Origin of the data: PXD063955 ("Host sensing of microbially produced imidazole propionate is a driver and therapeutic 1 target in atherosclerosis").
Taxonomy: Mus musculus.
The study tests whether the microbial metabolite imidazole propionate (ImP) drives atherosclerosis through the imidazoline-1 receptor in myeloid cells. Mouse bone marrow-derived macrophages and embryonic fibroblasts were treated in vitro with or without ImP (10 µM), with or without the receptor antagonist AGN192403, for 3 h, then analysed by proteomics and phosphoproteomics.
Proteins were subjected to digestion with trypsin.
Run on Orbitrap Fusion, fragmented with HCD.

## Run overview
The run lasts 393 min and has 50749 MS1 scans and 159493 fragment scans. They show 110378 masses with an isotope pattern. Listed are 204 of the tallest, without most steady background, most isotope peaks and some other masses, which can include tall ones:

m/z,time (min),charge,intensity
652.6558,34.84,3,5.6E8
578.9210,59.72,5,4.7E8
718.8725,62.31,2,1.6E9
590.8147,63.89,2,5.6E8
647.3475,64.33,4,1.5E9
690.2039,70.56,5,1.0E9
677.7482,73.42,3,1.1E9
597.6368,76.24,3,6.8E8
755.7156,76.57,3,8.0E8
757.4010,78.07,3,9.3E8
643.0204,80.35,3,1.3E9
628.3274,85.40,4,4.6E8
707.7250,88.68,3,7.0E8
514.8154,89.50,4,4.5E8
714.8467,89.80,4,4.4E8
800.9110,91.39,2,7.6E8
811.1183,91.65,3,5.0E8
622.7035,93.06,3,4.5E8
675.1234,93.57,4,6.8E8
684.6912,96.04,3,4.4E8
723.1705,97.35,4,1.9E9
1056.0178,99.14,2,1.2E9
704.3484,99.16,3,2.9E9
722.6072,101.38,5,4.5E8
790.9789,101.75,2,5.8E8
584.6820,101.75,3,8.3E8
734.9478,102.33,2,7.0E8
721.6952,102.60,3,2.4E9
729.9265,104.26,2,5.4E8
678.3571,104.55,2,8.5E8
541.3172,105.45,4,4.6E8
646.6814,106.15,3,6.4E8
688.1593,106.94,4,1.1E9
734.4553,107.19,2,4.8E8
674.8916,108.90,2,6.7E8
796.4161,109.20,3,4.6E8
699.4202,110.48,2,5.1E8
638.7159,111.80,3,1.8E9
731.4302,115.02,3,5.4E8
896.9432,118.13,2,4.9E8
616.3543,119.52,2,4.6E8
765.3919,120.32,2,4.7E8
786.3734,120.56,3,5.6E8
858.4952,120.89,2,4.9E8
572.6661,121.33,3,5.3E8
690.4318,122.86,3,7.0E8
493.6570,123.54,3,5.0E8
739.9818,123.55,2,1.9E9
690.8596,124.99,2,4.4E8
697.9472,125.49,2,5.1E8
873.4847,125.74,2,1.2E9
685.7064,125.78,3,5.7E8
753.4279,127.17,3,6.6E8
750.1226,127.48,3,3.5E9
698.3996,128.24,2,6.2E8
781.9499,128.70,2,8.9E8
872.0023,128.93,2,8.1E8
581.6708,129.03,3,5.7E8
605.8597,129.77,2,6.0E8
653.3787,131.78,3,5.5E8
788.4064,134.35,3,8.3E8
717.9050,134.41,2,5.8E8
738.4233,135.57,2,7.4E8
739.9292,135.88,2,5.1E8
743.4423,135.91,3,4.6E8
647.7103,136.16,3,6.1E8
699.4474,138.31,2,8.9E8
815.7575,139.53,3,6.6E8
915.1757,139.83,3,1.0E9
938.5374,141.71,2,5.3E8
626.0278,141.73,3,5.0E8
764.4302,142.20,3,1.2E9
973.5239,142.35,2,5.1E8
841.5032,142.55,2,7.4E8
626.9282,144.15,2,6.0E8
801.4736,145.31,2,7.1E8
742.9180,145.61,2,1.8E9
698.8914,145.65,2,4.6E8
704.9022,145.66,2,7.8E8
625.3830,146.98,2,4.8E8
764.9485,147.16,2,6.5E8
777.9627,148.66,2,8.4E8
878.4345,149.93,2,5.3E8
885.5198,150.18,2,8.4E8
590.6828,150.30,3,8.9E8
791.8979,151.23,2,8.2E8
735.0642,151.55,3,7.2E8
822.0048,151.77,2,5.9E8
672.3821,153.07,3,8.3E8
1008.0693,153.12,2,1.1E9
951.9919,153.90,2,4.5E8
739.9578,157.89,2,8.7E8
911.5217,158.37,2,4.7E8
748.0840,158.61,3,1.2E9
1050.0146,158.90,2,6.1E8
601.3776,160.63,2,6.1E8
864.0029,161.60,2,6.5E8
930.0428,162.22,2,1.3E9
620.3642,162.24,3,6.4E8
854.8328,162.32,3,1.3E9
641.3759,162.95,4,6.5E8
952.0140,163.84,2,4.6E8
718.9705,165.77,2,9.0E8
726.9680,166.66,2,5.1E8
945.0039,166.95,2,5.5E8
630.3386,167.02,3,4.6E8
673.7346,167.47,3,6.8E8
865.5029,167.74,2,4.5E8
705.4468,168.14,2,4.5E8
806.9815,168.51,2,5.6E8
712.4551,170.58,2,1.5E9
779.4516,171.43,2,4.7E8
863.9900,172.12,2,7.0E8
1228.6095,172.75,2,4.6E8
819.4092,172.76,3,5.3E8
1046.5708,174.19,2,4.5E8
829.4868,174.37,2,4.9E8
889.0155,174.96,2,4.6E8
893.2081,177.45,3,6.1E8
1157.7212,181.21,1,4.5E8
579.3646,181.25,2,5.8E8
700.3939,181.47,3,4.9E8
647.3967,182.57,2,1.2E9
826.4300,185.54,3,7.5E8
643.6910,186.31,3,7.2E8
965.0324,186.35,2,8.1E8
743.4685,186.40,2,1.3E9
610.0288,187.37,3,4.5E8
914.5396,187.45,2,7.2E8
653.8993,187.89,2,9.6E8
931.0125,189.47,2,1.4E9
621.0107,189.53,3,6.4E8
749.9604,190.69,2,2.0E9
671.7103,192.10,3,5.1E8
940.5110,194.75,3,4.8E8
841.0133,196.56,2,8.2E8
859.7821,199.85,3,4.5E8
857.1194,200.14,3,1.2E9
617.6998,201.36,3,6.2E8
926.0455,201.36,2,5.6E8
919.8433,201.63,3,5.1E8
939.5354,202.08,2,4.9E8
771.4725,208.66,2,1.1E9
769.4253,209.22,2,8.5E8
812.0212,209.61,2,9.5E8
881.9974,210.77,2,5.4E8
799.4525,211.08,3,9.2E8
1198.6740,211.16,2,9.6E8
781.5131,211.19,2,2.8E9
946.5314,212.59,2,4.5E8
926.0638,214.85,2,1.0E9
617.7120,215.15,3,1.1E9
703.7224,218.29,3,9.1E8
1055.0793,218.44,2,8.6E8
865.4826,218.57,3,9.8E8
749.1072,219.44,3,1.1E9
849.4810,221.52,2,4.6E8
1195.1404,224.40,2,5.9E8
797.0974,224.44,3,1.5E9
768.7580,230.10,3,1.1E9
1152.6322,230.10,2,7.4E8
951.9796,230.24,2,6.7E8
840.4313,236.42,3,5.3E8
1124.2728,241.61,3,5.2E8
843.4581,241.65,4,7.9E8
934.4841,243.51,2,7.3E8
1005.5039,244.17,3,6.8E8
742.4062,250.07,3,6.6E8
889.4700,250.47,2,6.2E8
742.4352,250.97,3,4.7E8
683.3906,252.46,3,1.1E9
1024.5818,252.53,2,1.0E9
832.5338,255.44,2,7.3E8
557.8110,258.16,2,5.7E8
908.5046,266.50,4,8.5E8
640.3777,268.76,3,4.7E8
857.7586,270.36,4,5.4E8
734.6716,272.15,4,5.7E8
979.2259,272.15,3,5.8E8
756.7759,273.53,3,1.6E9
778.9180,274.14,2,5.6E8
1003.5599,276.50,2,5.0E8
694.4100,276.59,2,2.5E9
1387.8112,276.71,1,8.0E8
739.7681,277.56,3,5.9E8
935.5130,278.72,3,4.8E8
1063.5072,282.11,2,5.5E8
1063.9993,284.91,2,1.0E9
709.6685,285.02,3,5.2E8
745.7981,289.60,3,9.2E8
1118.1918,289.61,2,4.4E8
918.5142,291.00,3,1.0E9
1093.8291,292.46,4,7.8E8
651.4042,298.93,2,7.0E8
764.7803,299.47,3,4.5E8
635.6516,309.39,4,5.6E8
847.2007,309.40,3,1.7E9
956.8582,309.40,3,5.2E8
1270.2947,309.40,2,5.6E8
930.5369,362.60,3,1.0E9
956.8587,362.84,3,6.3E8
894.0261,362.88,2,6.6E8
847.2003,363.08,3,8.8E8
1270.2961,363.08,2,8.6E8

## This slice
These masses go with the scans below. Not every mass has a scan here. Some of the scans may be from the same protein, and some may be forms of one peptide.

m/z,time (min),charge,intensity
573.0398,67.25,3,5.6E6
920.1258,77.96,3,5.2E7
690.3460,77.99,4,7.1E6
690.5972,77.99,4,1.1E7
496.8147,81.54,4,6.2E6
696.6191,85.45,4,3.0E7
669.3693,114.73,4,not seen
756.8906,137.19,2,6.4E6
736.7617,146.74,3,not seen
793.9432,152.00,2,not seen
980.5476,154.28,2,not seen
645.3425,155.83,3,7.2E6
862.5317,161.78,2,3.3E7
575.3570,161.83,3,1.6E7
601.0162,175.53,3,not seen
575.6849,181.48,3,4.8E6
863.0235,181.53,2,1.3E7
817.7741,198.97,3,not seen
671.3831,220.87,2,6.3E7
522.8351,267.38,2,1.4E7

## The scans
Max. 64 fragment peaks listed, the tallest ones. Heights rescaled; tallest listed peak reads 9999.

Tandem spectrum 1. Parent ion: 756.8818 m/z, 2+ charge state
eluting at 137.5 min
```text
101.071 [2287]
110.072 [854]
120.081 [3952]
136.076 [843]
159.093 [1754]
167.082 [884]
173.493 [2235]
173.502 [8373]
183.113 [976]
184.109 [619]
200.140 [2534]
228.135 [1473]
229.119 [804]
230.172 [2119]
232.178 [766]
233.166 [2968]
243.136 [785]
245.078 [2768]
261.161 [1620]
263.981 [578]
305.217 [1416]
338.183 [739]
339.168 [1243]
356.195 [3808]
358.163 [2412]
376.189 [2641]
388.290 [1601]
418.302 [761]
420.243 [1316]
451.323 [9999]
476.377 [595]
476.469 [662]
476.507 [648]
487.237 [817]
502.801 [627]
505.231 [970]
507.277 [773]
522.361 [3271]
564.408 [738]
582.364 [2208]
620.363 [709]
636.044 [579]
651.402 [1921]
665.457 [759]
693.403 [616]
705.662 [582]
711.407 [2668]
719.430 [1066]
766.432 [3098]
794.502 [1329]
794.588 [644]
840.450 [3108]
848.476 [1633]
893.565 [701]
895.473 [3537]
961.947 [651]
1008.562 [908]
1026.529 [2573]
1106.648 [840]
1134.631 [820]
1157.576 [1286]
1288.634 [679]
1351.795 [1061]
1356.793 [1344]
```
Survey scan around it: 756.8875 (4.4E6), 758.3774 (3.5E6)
ID: NLQMWEEMK(+304.21), probability 99%
Source protein: Bifunctional glutamate/proline--tRNA ligase (Eprs1, Q8CGC7)
Marked peaks:
101.07	Q immonium
159.09	W immonium
200.14	a(2)
228.14	b(2)
305.22	tag ion
338.18	b(3)-H2O
339.17	b(3)-NH3
356.20	b(3)
451.32	y(1)
487.24	b(4)
582.36	y(2)
693.40	y(3)-H2O
711.41	y(3)
840.45	y(4)
1026.53	y(5)
1157.58	y(6)

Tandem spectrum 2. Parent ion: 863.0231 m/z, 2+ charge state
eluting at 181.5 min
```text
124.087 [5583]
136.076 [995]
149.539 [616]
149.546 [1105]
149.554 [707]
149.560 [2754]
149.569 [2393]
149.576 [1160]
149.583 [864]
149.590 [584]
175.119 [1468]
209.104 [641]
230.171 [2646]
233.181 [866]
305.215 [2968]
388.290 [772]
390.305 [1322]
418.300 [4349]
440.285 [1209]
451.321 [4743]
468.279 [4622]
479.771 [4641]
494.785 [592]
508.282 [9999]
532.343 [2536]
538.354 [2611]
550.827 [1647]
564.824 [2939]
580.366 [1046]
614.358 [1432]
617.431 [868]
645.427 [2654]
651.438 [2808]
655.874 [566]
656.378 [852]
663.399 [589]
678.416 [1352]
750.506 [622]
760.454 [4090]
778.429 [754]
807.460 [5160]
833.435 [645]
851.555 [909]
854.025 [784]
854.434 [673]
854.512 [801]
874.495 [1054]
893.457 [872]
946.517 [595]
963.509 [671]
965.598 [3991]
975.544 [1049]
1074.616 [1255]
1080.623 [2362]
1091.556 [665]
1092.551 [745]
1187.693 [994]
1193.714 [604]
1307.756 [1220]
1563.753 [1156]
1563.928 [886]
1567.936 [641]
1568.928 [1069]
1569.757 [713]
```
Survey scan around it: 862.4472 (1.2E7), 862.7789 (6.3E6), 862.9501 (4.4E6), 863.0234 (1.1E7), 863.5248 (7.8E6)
ID: (+304.21)-LNLN(+0.98)NTVLSK(+304.21), probability 99%
Source protein: Bifunctional glutamate/proline--tRNA ligase (Eprs1, Q8CGC7)
Marked peaks:
305.22	tag ion
390.31	a(1)
418.30	b(1)
451.32	y(1)
532.34	b(2)
538.35	y(2)
617.43	a(3)
645.43	b(3)
651.44	y(3)
750.51	y(4)
760.45	b(4)
851.56	y(5)
854.03	precursor-H2O²⁺
854.51	precursor-NH3²⁺
874.50	b(5)
965.60	y(6)
975.54	b(6)
1074.62	b(7)
1080.62	y(7)
1187.69	b(8)
1193.71	y(8)
1307.76	y(9)

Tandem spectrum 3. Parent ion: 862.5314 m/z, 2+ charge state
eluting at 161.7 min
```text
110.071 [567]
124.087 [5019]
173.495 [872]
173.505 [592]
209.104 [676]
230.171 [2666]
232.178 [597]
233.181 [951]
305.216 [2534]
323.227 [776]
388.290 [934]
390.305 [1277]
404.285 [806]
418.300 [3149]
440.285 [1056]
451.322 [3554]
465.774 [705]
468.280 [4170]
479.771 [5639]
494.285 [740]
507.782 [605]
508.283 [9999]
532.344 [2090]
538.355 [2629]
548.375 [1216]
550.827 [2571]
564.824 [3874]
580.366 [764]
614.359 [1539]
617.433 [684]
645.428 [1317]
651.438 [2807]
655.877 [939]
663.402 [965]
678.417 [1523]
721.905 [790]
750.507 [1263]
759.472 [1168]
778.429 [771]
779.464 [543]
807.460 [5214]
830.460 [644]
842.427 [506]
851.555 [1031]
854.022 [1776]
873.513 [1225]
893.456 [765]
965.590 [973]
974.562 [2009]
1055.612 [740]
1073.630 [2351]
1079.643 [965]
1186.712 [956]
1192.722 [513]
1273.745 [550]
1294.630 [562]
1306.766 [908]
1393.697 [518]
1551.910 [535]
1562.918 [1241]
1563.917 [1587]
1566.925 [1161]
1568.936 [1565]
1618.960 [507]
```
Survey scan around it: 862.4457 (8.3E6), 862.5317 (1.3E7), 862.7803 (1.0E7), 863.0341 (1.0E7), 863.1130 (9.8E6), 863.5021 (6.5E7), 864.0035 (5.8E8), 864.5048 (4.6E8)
Relative to scan 2, the neutral mass is about 0.98 Da lighter. Shared peaks include that scan's b(2), b(3), y(1), y(2), y(3), y(4), y(5) and y(6). Moved by the same mass: scan 2's b(4) to 759.47, b(5) to 873.51, b(6) to 974.56, b(7) to 1073.63, b(8) to 1186.71.
ID: (+304.21)-LNLNNTVLSK(+304.21), probability 99%
Source protein: Bifunctional glutamate/proline--tRNA ligase (Eprs1, Q8CGC7)
Marked peaks:
305.22	tag ion
390.31	a(1)
418.30	b(1)
451.32	y(1)
532.34	b(2)
538.36	y(2)
617.43	a(3)
645.43	b(3)
651.44	y(3)
750.51	y(4)
759.47	b(4)
851.56	y(5)
854.02	precursor-NH3²⁺
873.51	b(5)
965.59	y(6)
974.56	b(6)
1055.61	b(7)-H2O
1073.63	b(7)
1079.64	y(7)
1186.71	b(8)
1192.72	y(8)
1273.75	b(9)
1306.77	y(9)

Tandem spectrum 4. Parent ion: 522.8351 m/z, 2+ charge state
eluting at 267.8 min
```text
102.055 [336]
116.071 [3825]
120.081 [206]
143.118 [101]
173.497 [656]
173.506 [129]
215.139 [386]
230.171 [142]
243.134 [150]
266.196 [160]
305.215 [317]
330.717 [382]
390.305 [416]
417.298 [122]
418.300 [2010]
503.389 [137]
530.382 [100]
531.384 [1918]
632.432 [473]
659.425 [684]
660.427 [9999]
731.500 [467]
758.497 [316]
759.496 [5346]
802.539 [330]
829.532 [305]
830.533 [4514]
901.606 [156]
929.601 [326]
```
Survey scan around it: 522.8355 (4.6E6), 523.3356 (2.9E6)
ID: (+304.21)-LLEVAVP, probability 99%
Source protein: Unconventional myosin-Ib (Myo1b, P46735) (or a close relative)
Marked peaks:
102.06	E immonium
116.07	y(1)
215.14	y(2)
243.13	int. LE
305.22	tag ion
390.31	a(1)
418.30	b(1)
503.39	a(2)
531.38	b(2)
632.43	a(3)
660.43	b(3)
731.50	a(4)
759.50	b(4)
802.54	a(5)
830.53	b(5)
901.61	a(6)
929.60	b(6)

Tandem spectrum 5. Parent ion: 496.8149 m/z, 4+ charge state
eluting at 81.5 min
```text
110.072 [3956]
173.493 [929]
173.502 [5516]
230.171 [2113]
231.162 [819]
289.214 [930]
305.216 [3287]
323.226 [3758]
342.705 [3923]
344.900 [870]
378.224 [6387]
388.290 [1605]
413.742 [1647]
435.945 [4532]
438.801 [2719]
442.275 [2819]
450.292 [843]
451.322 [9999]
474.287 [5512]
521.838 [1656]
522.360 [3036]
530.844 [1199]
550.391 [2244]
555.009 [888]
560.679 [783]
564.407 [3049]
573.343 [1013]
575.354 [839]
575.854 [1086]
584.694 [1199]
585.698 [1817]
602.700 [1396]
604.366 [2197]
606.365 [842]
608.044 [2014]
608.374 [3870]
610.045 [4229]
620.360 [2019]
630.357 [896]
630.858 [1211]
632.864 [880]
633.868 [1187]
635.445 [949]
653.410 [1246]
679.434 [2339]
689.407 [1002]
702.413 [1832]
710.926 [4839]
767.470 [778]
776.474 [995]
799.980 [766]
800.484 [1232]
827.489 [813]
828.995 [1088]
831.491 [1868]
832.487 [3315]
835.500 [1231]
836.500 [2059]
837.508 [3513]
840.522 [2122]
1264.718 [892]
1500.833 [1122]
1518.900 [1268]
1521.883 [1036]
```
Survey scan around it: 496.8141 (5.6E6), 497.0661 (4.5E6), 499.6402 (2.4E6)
ID: (+304.21)-RK(+304.21)PSLDDLK(+304.21), probability 90%
Source protein: Probable E3 ubiquitin-protein ligase HERC4 (Herc4, Q6PAV2)
Marked peaks:
231.16	b(1)²⁺
305.22	tag ion
435.95	b(6)³⁺
438.80	b(2)-NH3²⁺
451.32	y(1)
474.29	b(7)³⁺
530.84	b(4)-NH3²⁺
564.41	y(2)
653.41	b(6)²⁺
679.43	y(3)
702.41	b(7)-NH3²⁺
710.93	b(7)²⁺
767.47	b(8)²⁺

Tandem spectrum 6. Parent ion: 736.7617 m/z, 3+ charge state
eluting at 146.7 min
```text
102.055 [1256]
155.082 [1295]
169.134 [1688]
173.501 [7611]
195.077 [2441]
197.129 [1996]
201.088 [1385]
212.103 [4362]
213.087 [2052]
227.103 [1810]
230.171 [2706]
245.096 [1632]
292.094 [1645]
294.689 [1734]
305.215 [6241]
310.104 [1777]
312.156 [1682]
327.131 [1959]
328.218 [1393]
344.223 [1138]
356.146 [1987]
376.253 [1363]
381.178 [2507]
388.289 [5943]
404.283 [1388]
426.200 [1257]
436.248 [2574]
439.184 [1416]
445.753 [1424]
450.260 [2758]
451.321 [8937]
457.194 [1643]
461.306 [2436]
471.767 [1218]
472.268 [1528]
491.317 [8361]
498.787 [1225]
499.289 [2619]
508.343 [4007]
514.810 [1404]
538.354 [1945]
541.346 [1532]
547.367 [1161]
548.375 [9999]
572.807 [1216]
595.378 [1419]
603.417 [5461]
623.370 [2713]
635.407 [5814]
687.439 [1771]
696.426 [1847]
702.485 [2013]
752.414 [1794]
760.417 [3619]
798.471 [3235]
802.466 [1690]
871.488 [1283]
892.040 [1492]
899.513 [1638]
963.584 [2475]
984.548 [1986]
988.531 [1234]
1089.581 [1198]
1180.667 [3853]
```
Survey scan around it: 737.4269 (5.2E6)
ID: NPDVGLK(+304.21)PVWYSPK(+304.21), probability 99%
Source protein: Bifunctional glutamate/proline--tRNA ligase (Eprs1, Q8CGC7)
Marked peaks:
195.08	b(2)-NH3
212.10	b(2)
305.22	tag ion
310.10	b(3)-NH3
312.16	int. PDV
327.13	b(3)
426.20	b(4)
451.32	y(1)
514.81	b(7)²⁺
548.38	y(2)
603.42	int. GLK(+304.21)
635.41	y(3)
702.49	int. VGLK(+304.21)
798.47	y(4)
892.04	y(10)²⁺
984.55	y(5)
1180.67	y(7)

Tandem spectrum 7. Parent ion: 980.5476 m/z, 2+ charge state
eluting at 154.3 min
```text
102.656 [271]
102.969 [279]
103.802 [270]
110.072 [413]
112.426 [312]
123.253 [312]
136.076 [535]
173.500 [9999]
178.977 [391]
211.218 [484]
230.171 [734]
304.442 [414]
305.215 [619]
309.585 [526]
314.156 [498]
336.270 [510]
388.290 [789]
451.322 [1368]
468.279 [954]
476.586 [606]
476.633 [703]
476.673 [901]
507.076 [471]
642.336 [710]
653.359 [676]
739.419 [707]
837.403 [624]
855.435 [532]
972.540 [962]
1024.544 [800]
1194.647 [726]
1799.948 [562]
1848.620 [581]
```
ID: (+304.21)-YGQLGLGIDC(+57.02)QK(+304.21), probability 99%
Source protein: Probable E3 ubiquitin-protein ligase HERC4 (Herc4, Q6PAV2)
Marked peaks:
136.08	Y immonium
305.22	tag ion
451.32	y(1)
468.28	b(1)
653.36	b(3)
1024.54	y(6)
1194.65	y(8)

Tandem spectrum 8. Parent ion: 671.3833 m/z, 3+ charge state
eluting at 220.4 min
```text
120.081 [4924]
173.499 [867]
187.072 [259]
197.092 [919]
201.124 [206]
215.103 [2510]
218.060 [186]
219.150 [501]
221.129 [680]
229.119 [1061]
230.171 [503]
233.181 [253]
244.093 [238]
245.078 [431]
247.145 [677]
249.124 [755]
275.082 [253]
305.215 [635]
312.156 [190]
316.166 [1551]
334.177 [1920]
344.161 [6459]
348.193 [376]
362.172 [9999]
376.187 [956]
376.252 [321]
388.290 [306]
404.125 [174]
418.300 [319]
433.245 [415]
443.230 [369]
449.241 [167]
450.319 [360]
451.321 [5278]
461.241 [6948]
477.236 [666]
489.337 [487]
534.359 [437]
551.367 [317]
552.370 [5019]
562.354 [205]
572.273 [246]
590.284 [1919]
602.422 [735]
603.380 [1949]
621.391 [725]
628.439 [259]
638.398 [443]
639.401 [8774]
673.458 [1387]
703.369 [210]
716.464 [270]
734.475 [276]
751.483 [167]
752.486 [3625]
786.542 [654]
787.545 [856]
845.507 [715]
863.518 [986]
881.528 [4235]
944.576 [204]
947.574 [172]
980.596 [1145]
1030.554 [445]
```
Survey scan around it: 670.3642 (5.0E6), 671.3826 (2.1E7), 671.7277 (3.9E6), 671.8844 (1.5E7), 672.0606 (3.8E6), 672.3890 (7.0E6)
ID: (+304.21)-ALINM(+15.99)SSLPAQDK(+304.21), probability 90%
Source protein: Nuclear cap-binding protein subunit 3 (Ncbp3, Q8BZR9)
Marked peaks:
305.22	tag ion
376.25	b(1)
451.32	y(1)
489.34	b(2)
602.42	b(3)
716.46	b(4)

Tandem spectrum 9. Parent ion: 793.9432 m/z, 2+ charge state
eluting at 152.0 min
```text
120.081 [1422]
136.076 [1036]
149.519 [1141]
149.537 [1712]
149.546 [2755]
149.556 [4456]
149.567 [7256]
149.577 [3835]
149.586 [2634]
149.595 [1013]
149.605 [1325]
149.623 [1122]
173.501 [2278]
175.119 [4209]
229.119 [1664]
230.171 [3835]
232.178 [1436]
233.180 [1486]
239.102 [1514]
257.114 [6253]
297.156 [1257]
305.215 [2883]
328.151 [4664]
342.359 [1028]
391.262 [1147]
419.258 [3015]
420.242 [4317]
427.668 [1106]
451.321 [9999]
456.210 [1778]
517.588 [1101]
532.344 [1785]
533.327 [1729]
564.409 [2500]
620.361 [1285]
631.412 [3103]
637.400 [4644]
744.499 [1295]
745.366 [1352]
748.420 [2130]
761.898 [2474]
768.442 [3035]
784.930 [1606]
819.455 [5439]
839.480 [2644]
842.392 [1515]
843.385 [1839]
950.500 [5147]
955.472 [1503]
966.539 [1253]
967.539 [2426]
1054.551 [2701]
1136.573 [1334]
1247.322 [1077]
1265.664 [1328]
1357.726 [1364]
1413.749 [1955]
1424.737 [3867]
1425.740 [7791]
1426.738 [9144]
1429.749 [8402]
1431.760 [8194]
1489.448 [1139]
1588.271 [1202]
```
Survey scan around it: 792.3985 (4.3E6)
ID: (+304.21)-DLSQAMWK(+304.21), probability 99%
Source protein: Unconventional myosin-Ib (Myo1b, P46735)
Marked peaks:
305.22	tag ion
420.24	b(1)
451.32	y(1)
533.33	b(2)
620.36	b(3)
637.40	y(2)
748.42	b(4)
768.44	y(3)
819.46	b(5)
839.48	y(4)
950.50	b(6)
967.54	y(5)
1136.57	b(7)

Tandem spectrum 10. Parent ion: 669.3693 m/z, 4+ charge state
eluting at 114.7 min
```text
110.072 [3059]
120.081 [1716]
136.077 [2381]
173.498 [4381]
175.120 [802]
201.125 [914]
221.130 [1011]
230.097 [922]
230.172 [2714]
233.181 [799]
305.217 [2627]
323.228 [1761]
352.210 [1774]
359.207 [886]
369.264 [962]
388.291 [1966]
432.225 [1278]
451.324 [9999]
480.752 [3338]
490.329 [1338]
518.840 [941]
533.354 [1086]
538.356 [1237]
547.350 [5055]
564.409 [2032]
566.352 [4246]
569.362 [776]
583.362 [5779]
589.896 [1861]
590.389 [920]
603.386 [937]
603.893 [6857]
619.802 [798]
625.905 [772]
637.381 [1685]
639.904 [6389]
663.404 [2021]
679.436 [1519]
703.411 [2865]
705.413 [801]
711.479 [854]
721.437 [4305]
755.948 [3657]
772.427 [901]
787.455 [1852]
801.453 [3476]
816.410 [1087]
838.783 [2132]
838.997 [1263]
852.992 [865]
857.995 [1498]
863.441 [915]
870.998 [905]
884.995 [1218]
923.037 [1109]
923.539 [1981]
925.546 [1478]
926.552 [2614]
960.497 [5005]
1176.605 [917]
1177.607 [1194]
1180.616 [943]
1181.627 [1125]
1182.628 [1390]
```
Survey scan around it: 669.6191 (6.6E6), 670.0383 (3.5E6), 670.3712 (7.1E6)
ID: (+304.21)-ELK(+304.21)GELYC(+57.02)LPC(+57.02)HDK(+304.21), probability 99%
Source protein: LIM and senescent cell antigen-like-containing domain protein 1 (Lims1, Q99JW4) (or a close relative)
Marked peaks:
110.07	H immonium
136.08	Y immonium
305.22	tag ion
352.21	y(3)²⁺
432.23	y(4)²⁺
451.32	y(1)
480.75	y(5)²⁺
490.33	b(3)²⁺
518.84	b(4)²⁺
547.35	b(2)
566.35	y(2)
583.36	b(5)²⁺
639.90	b(6)²⁺
703.41	y(3)
721.44	b(7)²⁺
801.45	b(8)²⁺
858.00	b(9)²⁺
863.44	y(4)
960.50	y(5)

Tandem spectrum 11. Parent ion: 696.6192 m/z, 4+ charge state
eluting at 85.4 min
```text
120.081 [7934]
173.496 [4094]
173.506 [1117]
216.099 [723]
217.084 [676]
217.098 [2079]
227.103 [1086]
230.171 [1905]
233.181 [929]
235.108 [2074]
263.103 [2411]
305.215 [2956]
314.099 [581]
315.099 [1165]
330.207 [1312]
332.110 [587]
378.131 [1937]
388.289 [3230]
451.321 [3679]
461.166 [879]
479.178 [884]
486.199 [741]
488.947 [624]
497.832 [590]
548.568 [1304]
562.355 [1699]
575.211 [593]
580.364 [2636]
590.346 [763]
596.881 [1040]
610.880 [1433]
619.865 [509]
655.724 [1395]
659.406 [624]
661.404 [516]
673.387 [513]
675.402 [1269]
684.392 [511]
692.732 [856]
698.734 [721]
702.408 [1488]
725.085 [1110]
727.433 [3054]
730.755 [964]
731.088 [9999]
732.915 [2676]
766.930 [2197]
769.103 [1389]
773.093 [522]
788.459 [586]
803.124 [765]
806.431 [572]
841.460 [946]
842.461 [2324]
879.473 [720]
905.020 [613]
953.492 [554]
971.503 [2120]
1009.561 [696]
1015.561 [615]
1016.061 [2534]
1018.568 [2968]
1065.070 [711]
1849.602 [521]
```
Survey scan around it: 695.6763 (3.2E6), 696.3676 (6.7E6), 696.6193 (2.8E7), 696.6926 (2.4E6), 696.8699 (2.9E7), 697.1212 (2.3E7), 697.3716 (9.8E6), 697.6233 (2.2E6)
ID: FDDTNPEK(+304.21)EK(+304.21)EDFEK(+304.21), probability 99%
Source protein: Bifunctional glutamate/proline--tRNA ligase (Eprs1, Q8CGC7)
Marked peaks:
120.08	F immonium
216.10	int. TN
217.08	int. DT
227.10	int. PE
235.11	a(2)
263.10	b(2)
305.22	tag ion
314.10	int. DDT-H2O
332.11	int. DDT
378.13	b(3)
451.32	y(1)
461.17	b(4)-H2O
479.18	b(4)
562.36	y(2)-H2O
575.21	b(5)-H2O
580.36	y(2)
655.72	y(8)³⁺
659.41	int. PEK(+304.21)
698.73	y(9)³⁺
702.41	y(6)²⁺
727.43	y(3)
731.09	y(10)³⁺
766.93	y(7)²⁺
769.10	y(11)³⁺
842.46	y(4)
879.47	y(14)³⁺
953.49	y(5)-H2O
971.50	y(5)

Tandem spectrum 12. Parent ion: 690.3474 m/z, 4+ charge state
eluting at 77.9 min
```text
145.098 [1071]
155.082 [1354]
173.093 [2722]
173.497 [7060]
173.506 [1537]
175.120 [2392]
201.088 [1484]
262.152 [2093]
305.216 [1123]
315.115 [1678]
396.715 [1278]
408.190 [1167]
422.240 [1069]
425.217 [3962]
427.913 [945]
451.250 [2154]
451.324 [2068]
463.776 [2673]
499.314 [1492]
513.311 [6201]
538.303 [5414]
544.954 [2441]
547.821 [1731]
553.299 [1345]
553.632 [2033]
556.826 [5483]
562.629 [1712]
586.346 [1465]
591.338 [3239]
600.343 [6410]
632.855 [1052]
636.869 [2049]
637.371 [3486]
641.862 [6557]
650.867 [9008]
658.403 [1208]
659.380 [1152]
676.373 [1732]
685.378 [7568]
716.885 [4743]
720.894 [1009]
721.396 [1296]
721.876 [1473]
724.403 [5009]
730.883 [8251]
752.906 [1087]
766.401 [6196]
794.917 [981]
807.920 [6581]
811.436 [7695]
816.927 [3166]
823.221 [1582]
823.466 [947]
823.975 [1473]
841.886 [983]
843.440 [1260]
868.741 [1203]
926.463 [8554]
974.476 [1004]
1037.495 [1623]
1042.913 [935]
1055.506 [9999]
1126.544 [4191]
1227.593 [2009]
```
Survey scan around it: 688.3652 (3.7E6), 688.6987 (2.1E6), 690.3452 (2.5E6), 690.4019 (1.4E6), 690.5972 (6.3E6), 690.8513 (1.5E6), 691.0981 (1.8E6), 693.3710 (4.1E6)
ID: (+304.21)-ERPAPAVSSTC(+57.02)ATAEDSSVLYSR, probability 99%
Source protein: Bifunctional glutamate/proline--tRNA ligase (Eprs1, Q8CGC7)
Marked peaks:
145.10	int. AT-CO
155.08	int. AT-H2O
173.09	int. AT
175.12	y(1)
201.09	int. AE
262.15	y(2)
305.22	tag ion
408.19	y(3)-NH3
425.22	y(3)
463.78	b(6)²⁺
513.31	b(7)²⁺
538.30	y(4)
547.82	b(8)-H2O²⁺
556.83	b(8)²⁺
591.34	b(9)-H2O²⁺
600.34	b(9)²⁺
637.37	y(5)
641.86	b(10)-H2O²⁺
650.87	b(10)²⁺
721.88	b(11)-H2O²⁺
724.40	y(6)
730.88	b(11)²⁺
766.40	b(12)²⁺
807.92	b(13)-H2O²⁺
811.44	y(7)
816.93	b(13)²⁺
843.44	b(14)-H2O²⁺
926.46	y(8)
974.48	b(16)²⁺
1037.50	y(9)-H2O
1055.51	y(9)
1126.54	y(10)
1227.59	y(11)

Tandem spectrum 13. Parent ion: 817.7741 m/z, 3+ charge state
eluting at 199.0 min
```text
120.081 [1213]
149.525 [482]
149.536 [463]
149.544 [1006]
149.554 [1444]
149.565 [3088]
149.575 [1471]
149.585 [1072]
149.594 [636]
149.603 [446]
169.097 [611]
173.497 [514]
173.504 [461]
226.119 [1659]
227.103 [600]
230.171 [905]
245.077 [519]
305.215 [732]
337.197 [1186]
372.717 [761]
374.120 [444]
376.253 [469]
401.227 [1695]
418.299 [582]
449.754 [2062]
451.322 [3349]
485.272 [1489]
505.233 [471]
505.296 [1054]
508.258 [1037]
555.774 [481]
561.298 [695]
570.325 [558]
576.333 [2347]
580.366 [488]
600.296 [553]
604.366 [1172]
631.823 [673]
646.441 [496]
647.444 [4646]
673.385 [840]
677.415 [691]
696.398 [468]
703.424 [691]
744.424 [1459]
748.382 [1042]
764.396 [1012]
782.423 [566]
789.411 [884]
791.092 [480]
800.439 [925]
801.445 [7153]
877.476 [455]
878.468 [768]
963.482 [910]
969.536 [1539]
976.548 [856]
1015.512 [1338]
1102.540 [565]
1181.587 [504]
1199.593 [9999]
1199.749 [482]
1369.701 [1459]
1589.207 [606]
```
ID: (+304.21)-AEAPAGPALGLPSPEVESGLER, probability 99%
Source protein: Nuclear cap-binding protein subunit 3 (Ncbp3, Q8BZR9)
Marked peaks:
169.10	int. AP
226.12	int. PAG
227.10	int. PE
305.22	tag ion
376.25	b(1)
505.30	b(2)
508.26	y(9)²⁺
561.30	y(5)
576.33	b(3)
600.30	y(11)²⁺
673.39	b(4)
744.42	b(5)
789.41	y(7)
801.45	b(6)
969.54	b(8)
1015.51	y(9)
1102.54	y(10)
1181.59	y(11)-H2O
1199.59	y(11)
1369.70	y(13)

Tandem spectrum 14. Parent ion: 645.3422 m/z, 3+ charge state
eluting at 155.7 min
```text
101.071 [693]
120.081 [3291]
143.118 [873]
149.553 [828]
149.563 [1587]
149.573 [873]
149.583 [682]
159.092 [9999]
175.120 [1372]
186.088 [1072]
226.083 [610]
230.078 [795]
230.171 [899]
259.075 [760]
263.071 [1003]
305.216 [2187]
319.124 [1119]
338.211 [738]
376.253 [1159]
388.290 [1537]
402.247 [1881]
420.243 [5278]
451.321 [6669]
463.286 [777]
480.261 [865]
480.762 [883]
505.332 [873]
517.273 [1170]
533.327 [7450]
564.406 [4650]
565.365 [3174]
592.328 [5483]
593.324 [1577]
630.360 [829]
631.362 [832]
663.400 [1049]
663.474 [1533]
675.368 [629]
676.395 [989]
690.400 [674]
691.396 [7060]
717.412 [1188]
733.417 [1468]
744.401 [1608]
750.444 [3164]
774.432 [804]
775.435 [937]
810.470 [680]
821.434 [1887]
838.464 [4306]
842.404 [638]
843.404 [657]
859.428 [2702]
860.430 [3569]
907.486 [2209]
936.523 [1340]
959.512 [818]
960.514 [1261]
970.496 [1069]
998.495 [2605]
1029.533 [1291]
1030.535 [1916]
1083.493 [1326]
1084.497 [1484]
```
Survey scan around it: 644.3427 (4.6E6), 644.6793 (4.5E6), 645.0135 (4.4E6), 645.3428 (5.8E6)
ID: (+304.21)-ASEVFC(+57.02)WGQNK(+304.21), probability 99%
Source protein: Probable E3 ubiquitin-protein ligase HERC4 (Herc4, Q6PAV2)
Marked peaks:
101.07	Q immonium
120.08	F immonium
159.09	W immonium
186.09	int. GQ
305.22	tag ion
376.25	b(1)
451.32	y(1)
463.29	b(2)
565.37	y(2)
592.33	b(3)
663.40	a(4)
676.40	y(3)-NH3
691.40	b(4)
733.42	y(4)-NH3
750.44	y(4)
810.47	a(5)
838.46	b(5)
936.52	y(5)
970.50	a(6)
998.50	b(6)

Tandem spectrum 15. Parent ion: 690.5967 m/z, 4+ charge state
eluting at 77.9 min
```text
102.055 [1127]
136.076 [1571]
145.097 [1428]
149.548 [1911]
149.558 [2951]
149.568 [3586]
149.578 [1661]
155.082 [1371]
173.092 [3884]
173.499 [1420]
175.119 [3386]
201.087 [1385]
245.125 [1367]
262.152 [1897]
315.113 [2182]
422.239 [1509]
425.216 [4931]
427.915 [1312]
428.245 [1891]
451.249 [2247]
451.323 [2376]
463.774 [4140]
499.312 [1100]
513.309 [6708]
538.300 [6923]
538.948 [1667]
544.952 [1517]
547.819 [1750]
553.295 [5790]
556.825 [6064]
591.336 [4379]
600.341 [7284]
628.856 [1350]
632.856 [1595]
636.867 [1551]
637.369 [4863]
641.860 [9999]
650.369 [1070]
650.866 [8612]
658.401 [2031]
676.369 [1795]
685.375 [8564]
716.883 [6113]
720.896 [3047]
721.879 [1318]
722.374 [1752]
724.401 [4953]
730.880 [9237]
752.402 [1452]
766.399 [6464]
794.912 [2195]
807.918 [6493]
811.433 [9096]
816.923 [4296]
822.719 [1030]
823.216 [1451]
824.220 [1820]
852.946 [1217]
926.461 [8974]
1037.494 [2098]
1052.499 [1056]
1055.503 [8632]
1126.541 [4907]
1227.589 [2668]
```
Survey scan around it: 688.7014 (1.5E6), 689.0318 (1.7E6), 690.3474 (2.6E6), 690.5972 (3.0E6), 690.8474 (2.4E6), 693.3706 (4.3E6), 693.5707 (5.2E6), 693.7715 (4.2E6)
ID: (+304.21)-ERPAPAVSSTC(+57.02)ATAEDSSVLYSR picked at isotope +1, probability 99%
Source protein: Bifunctional glutamate/proline--tRNA ligase (Eprs1, Q8CGC7)
Marked peaks:
102.06	E immonium
136.08	Y immonium
145.10	int. AT-CO
155.08	int. AT-H2O
173.09	int. AT
175.12	y(1)
201.09	int. AE
245.13	y(2)-NH3
262.15	y(2)
425.22	y(3)
463.77	b(6)²⁺
513.31	b(7)²⁺
538.30	y(4)
547.82	b(8)-H2O²⁺
556.83	b(8)²⁺
591.34	b(9)-H2O²⁺
600.34	b(9)²⁺
637.37	y(5)
641.86	b(10)-H2O²⁺
650.87	b(10)²⁺
721.88	b(11)-H2O²⁺
722.37	b(11)-NH3²⁺
724.40	y(6)
730.88	b(11)²⁺
766.40	b(12)²⁺
807.92	b(13)-H2O²⁺
811.43	y(7)
816.92	b(13)²⁺
926.46	y(8)
1037.49	y(9)-H2O
1052.50	b(18)-H2O²⁺
1055.50	y(9)
1126.54	y(10)
1227.59	y(11)

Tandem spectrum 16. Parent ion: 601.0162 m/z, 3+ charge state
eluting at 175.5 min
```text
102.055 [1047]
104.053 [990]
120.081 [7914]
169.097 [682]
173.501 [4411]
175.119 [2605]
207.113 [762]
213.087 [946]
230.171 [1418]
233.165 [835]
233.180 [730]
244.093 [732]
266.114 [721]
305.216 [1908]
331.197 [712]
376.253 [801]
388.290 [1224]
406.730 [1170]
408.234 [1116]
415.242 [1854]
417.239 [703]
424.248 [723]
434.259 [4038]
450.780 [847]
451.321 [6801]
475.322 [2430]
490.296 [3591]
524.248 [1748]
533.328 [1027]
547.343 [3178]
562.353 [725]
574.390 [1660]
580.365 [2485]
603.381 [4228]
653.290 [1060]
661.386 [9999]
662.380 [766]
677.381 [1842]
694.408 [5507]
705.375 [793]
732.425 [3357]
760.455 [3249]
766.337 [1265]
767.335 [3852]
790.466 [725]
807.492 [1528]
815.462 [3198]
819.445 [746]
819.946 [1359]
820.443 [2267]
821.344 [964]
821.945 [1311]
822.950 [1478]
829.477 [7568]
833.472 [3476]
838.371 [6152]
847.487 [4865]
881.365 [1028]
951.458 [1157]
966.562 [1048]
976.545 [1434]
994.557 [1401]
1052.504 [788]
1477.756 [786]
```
ID: (+304.21)-ELNVSFINEK(+304.21), probability 99%
Source protein: Choline-phosphate cytidylyltransferase A (Pcyt1a, P49586) (or a close relative)
Marked peaks:
102.06	E immonium
120.08	F immonium
244.09	int. NE
305.22	tag ion
434.26	b(1)
451.32	y(1)
547.34	b(2)
562.35	y(2)-H2O
580.37	y(2)
661.39	b(3)
677.38	y(3)-NH3
694.41	y(3)
760.46	b(4)
790.47	y(4)-NH3
807.49	y(4)
829.48	b(5)-H2O
847.49	b(5)
966.56	a(6)
976.55	b(6)-H2O
994.56	b(6)

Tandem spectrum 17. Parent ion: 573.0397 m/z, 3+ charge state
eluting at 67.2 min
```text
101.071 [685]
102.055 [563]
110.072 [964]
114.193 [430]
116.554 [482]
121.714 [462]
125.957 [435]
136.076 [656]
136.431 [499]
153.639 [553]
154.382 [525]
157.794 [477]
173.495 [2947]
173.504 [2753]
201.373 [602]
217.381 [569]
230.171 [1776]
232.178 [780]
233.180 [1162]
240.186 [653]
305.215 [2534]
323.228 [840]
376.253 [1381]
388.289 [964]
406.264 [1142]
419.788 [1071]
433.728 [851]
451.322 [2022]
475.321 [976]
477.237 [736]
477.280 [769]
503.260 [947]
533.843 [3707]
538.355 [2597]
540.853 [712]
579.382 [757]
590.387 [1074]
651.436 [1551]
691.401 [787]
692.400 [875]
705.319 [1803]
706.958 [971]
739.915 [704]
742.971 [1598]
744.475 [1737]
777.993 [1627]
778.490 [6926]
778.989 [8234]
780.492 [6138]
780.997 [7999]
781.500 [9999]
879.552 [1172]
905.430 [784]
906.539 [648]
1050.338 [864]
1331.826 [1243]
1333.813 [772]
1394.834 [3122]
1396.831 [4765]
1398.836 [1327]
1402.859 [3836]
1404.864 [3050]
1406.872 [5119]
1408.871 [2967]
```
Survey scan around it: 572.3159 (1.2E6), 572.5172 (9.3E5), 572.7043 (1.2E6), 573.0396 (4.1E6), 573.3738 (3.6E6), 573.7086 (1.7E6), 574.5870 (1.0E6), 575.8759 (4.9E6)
ID: (+304.21)-TK(+304.21)VEISK(+304.21), probability 99%
Source protein: Bifunctional glutamate/proline--tRNA ligase (Eprs1, Q8CGC7)
Marked peaks:
102.06	E immonium
305.22	tag ion
406.26	b(1)
419.79	b(2)²⁺
451.32	y(1)
533.84	b(4)²⁺
538.36	y(2)
590.39	b(5)²⁺
651.44	y(3)
879.55	y(5)

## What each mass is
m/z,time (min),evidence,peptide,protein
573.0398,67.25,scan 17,(+304.21)-TK(+304.21)VEISK(+304.21),Eprs1
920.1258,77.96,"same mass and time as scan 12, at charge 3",(+304.21)-ERPAPAVSSTC(+57.02)ATAEDSSVLYSR,Eprs1
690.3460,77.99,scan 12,(+304.21)-ERPAPAVSSTC(+57.02)ATAEDSSVLYSR,Eprs1
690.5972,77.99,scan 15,(+304.21)-ERPAPAVSSTC(+57.02)ATAEDSSVLYSR picked at isotope +1,Eprs1
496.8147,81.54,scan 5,(+304.21)-RK(+304.21)PSLDDLK(+304.21),Herc4
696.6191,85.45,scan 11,FDDTNPEK(+304.21)EK(+304.21)EDFEK(+304.21),Eprs1
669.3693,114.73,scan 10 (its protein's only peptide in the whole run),(+304.21)-ELK(+304.21)GELYC(+57.02)LPC(+57.02)HDK(+304.21),Lims1 (or a close relative) (rests on one peptide)
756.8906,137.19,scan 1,NLQMWEEMK(+304.21),Eprs1
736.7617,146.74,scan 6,NPDVGLK(+304.21)PVWYSPK(+304.21),Eprs1
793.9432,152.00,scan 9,(+304.21)-DLSQAMWK(+304.21),Myo1b
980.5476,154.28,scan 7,(+304.21)-YGQLGLGIDC(+57.02)QK(+304.21),Herc4
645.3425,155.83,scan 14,(+304.21)-ASEVFC(+57.02)WGQNK(+304.21),Herc4
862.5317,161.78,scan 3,(+304.21)-LNLNNTVLSK(+304.21),Eprs1
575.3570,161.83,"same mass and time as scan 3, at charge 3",(+304.21)-LNLNNTVLSK(+304.21),Eprs1
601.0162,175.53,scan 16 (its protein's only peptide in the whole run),(+304.21)-ELNVSFINEK(+304.21),Pcyt1a (or a close relative) (rests on one peptide)
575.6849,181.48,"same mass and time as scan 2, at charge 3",(+304.21)-LNLN(+0.98)NTVLSK(+304.21),Eprs1
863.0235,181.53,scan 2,(+304.21)-LNLN(+0.98)NTVLSK(+304.21),Eprs1
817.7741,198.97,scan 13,(+304.21)-AEAPAGPALGLPSPEVESGLER,Ncbp3
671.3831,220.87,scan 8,(+304.21)-ALINM(+15.99)SSLPAQDK(+304.21),Ncbp3
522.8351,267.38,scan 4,(+304.21)-LLEVAVP,Myo1b (or a close relative)

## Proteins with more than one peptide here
- Scans 1, 2, 3, 6, 11, 12, 15 and 17: 6 peptides of Bifunctional glutamate/proline--tRNA ligase (Eprs1, Q8CGC7). These scans cover residues 236-250, 319-327, 426-435, 536-549, 719-725 and 734-756 of its 1512 residues.
- Scans 4 and 9: 2 peptides of Unconventional myosin-Ib (Myo1b, P46735). These scans cover residues 537-544 and 1101-1107 of its 1107 residues. 1 of the peptides could also come from a close relative.
- Scans 5, 7 and 14: 3 peptides of Probable E3 ubiquitin-protein ligase HERC4 (Herc4, Q6PAV2). These scans cover residues 155-177 and 827-835 of its 1057 residues.
- Scans 8 and 13: 2 peptides of Nuclear cap-binding protein subunit 3 (Ncbp3, Q8BZR9). These scans cover residues 13-34 and 174-186 of its 615 residues.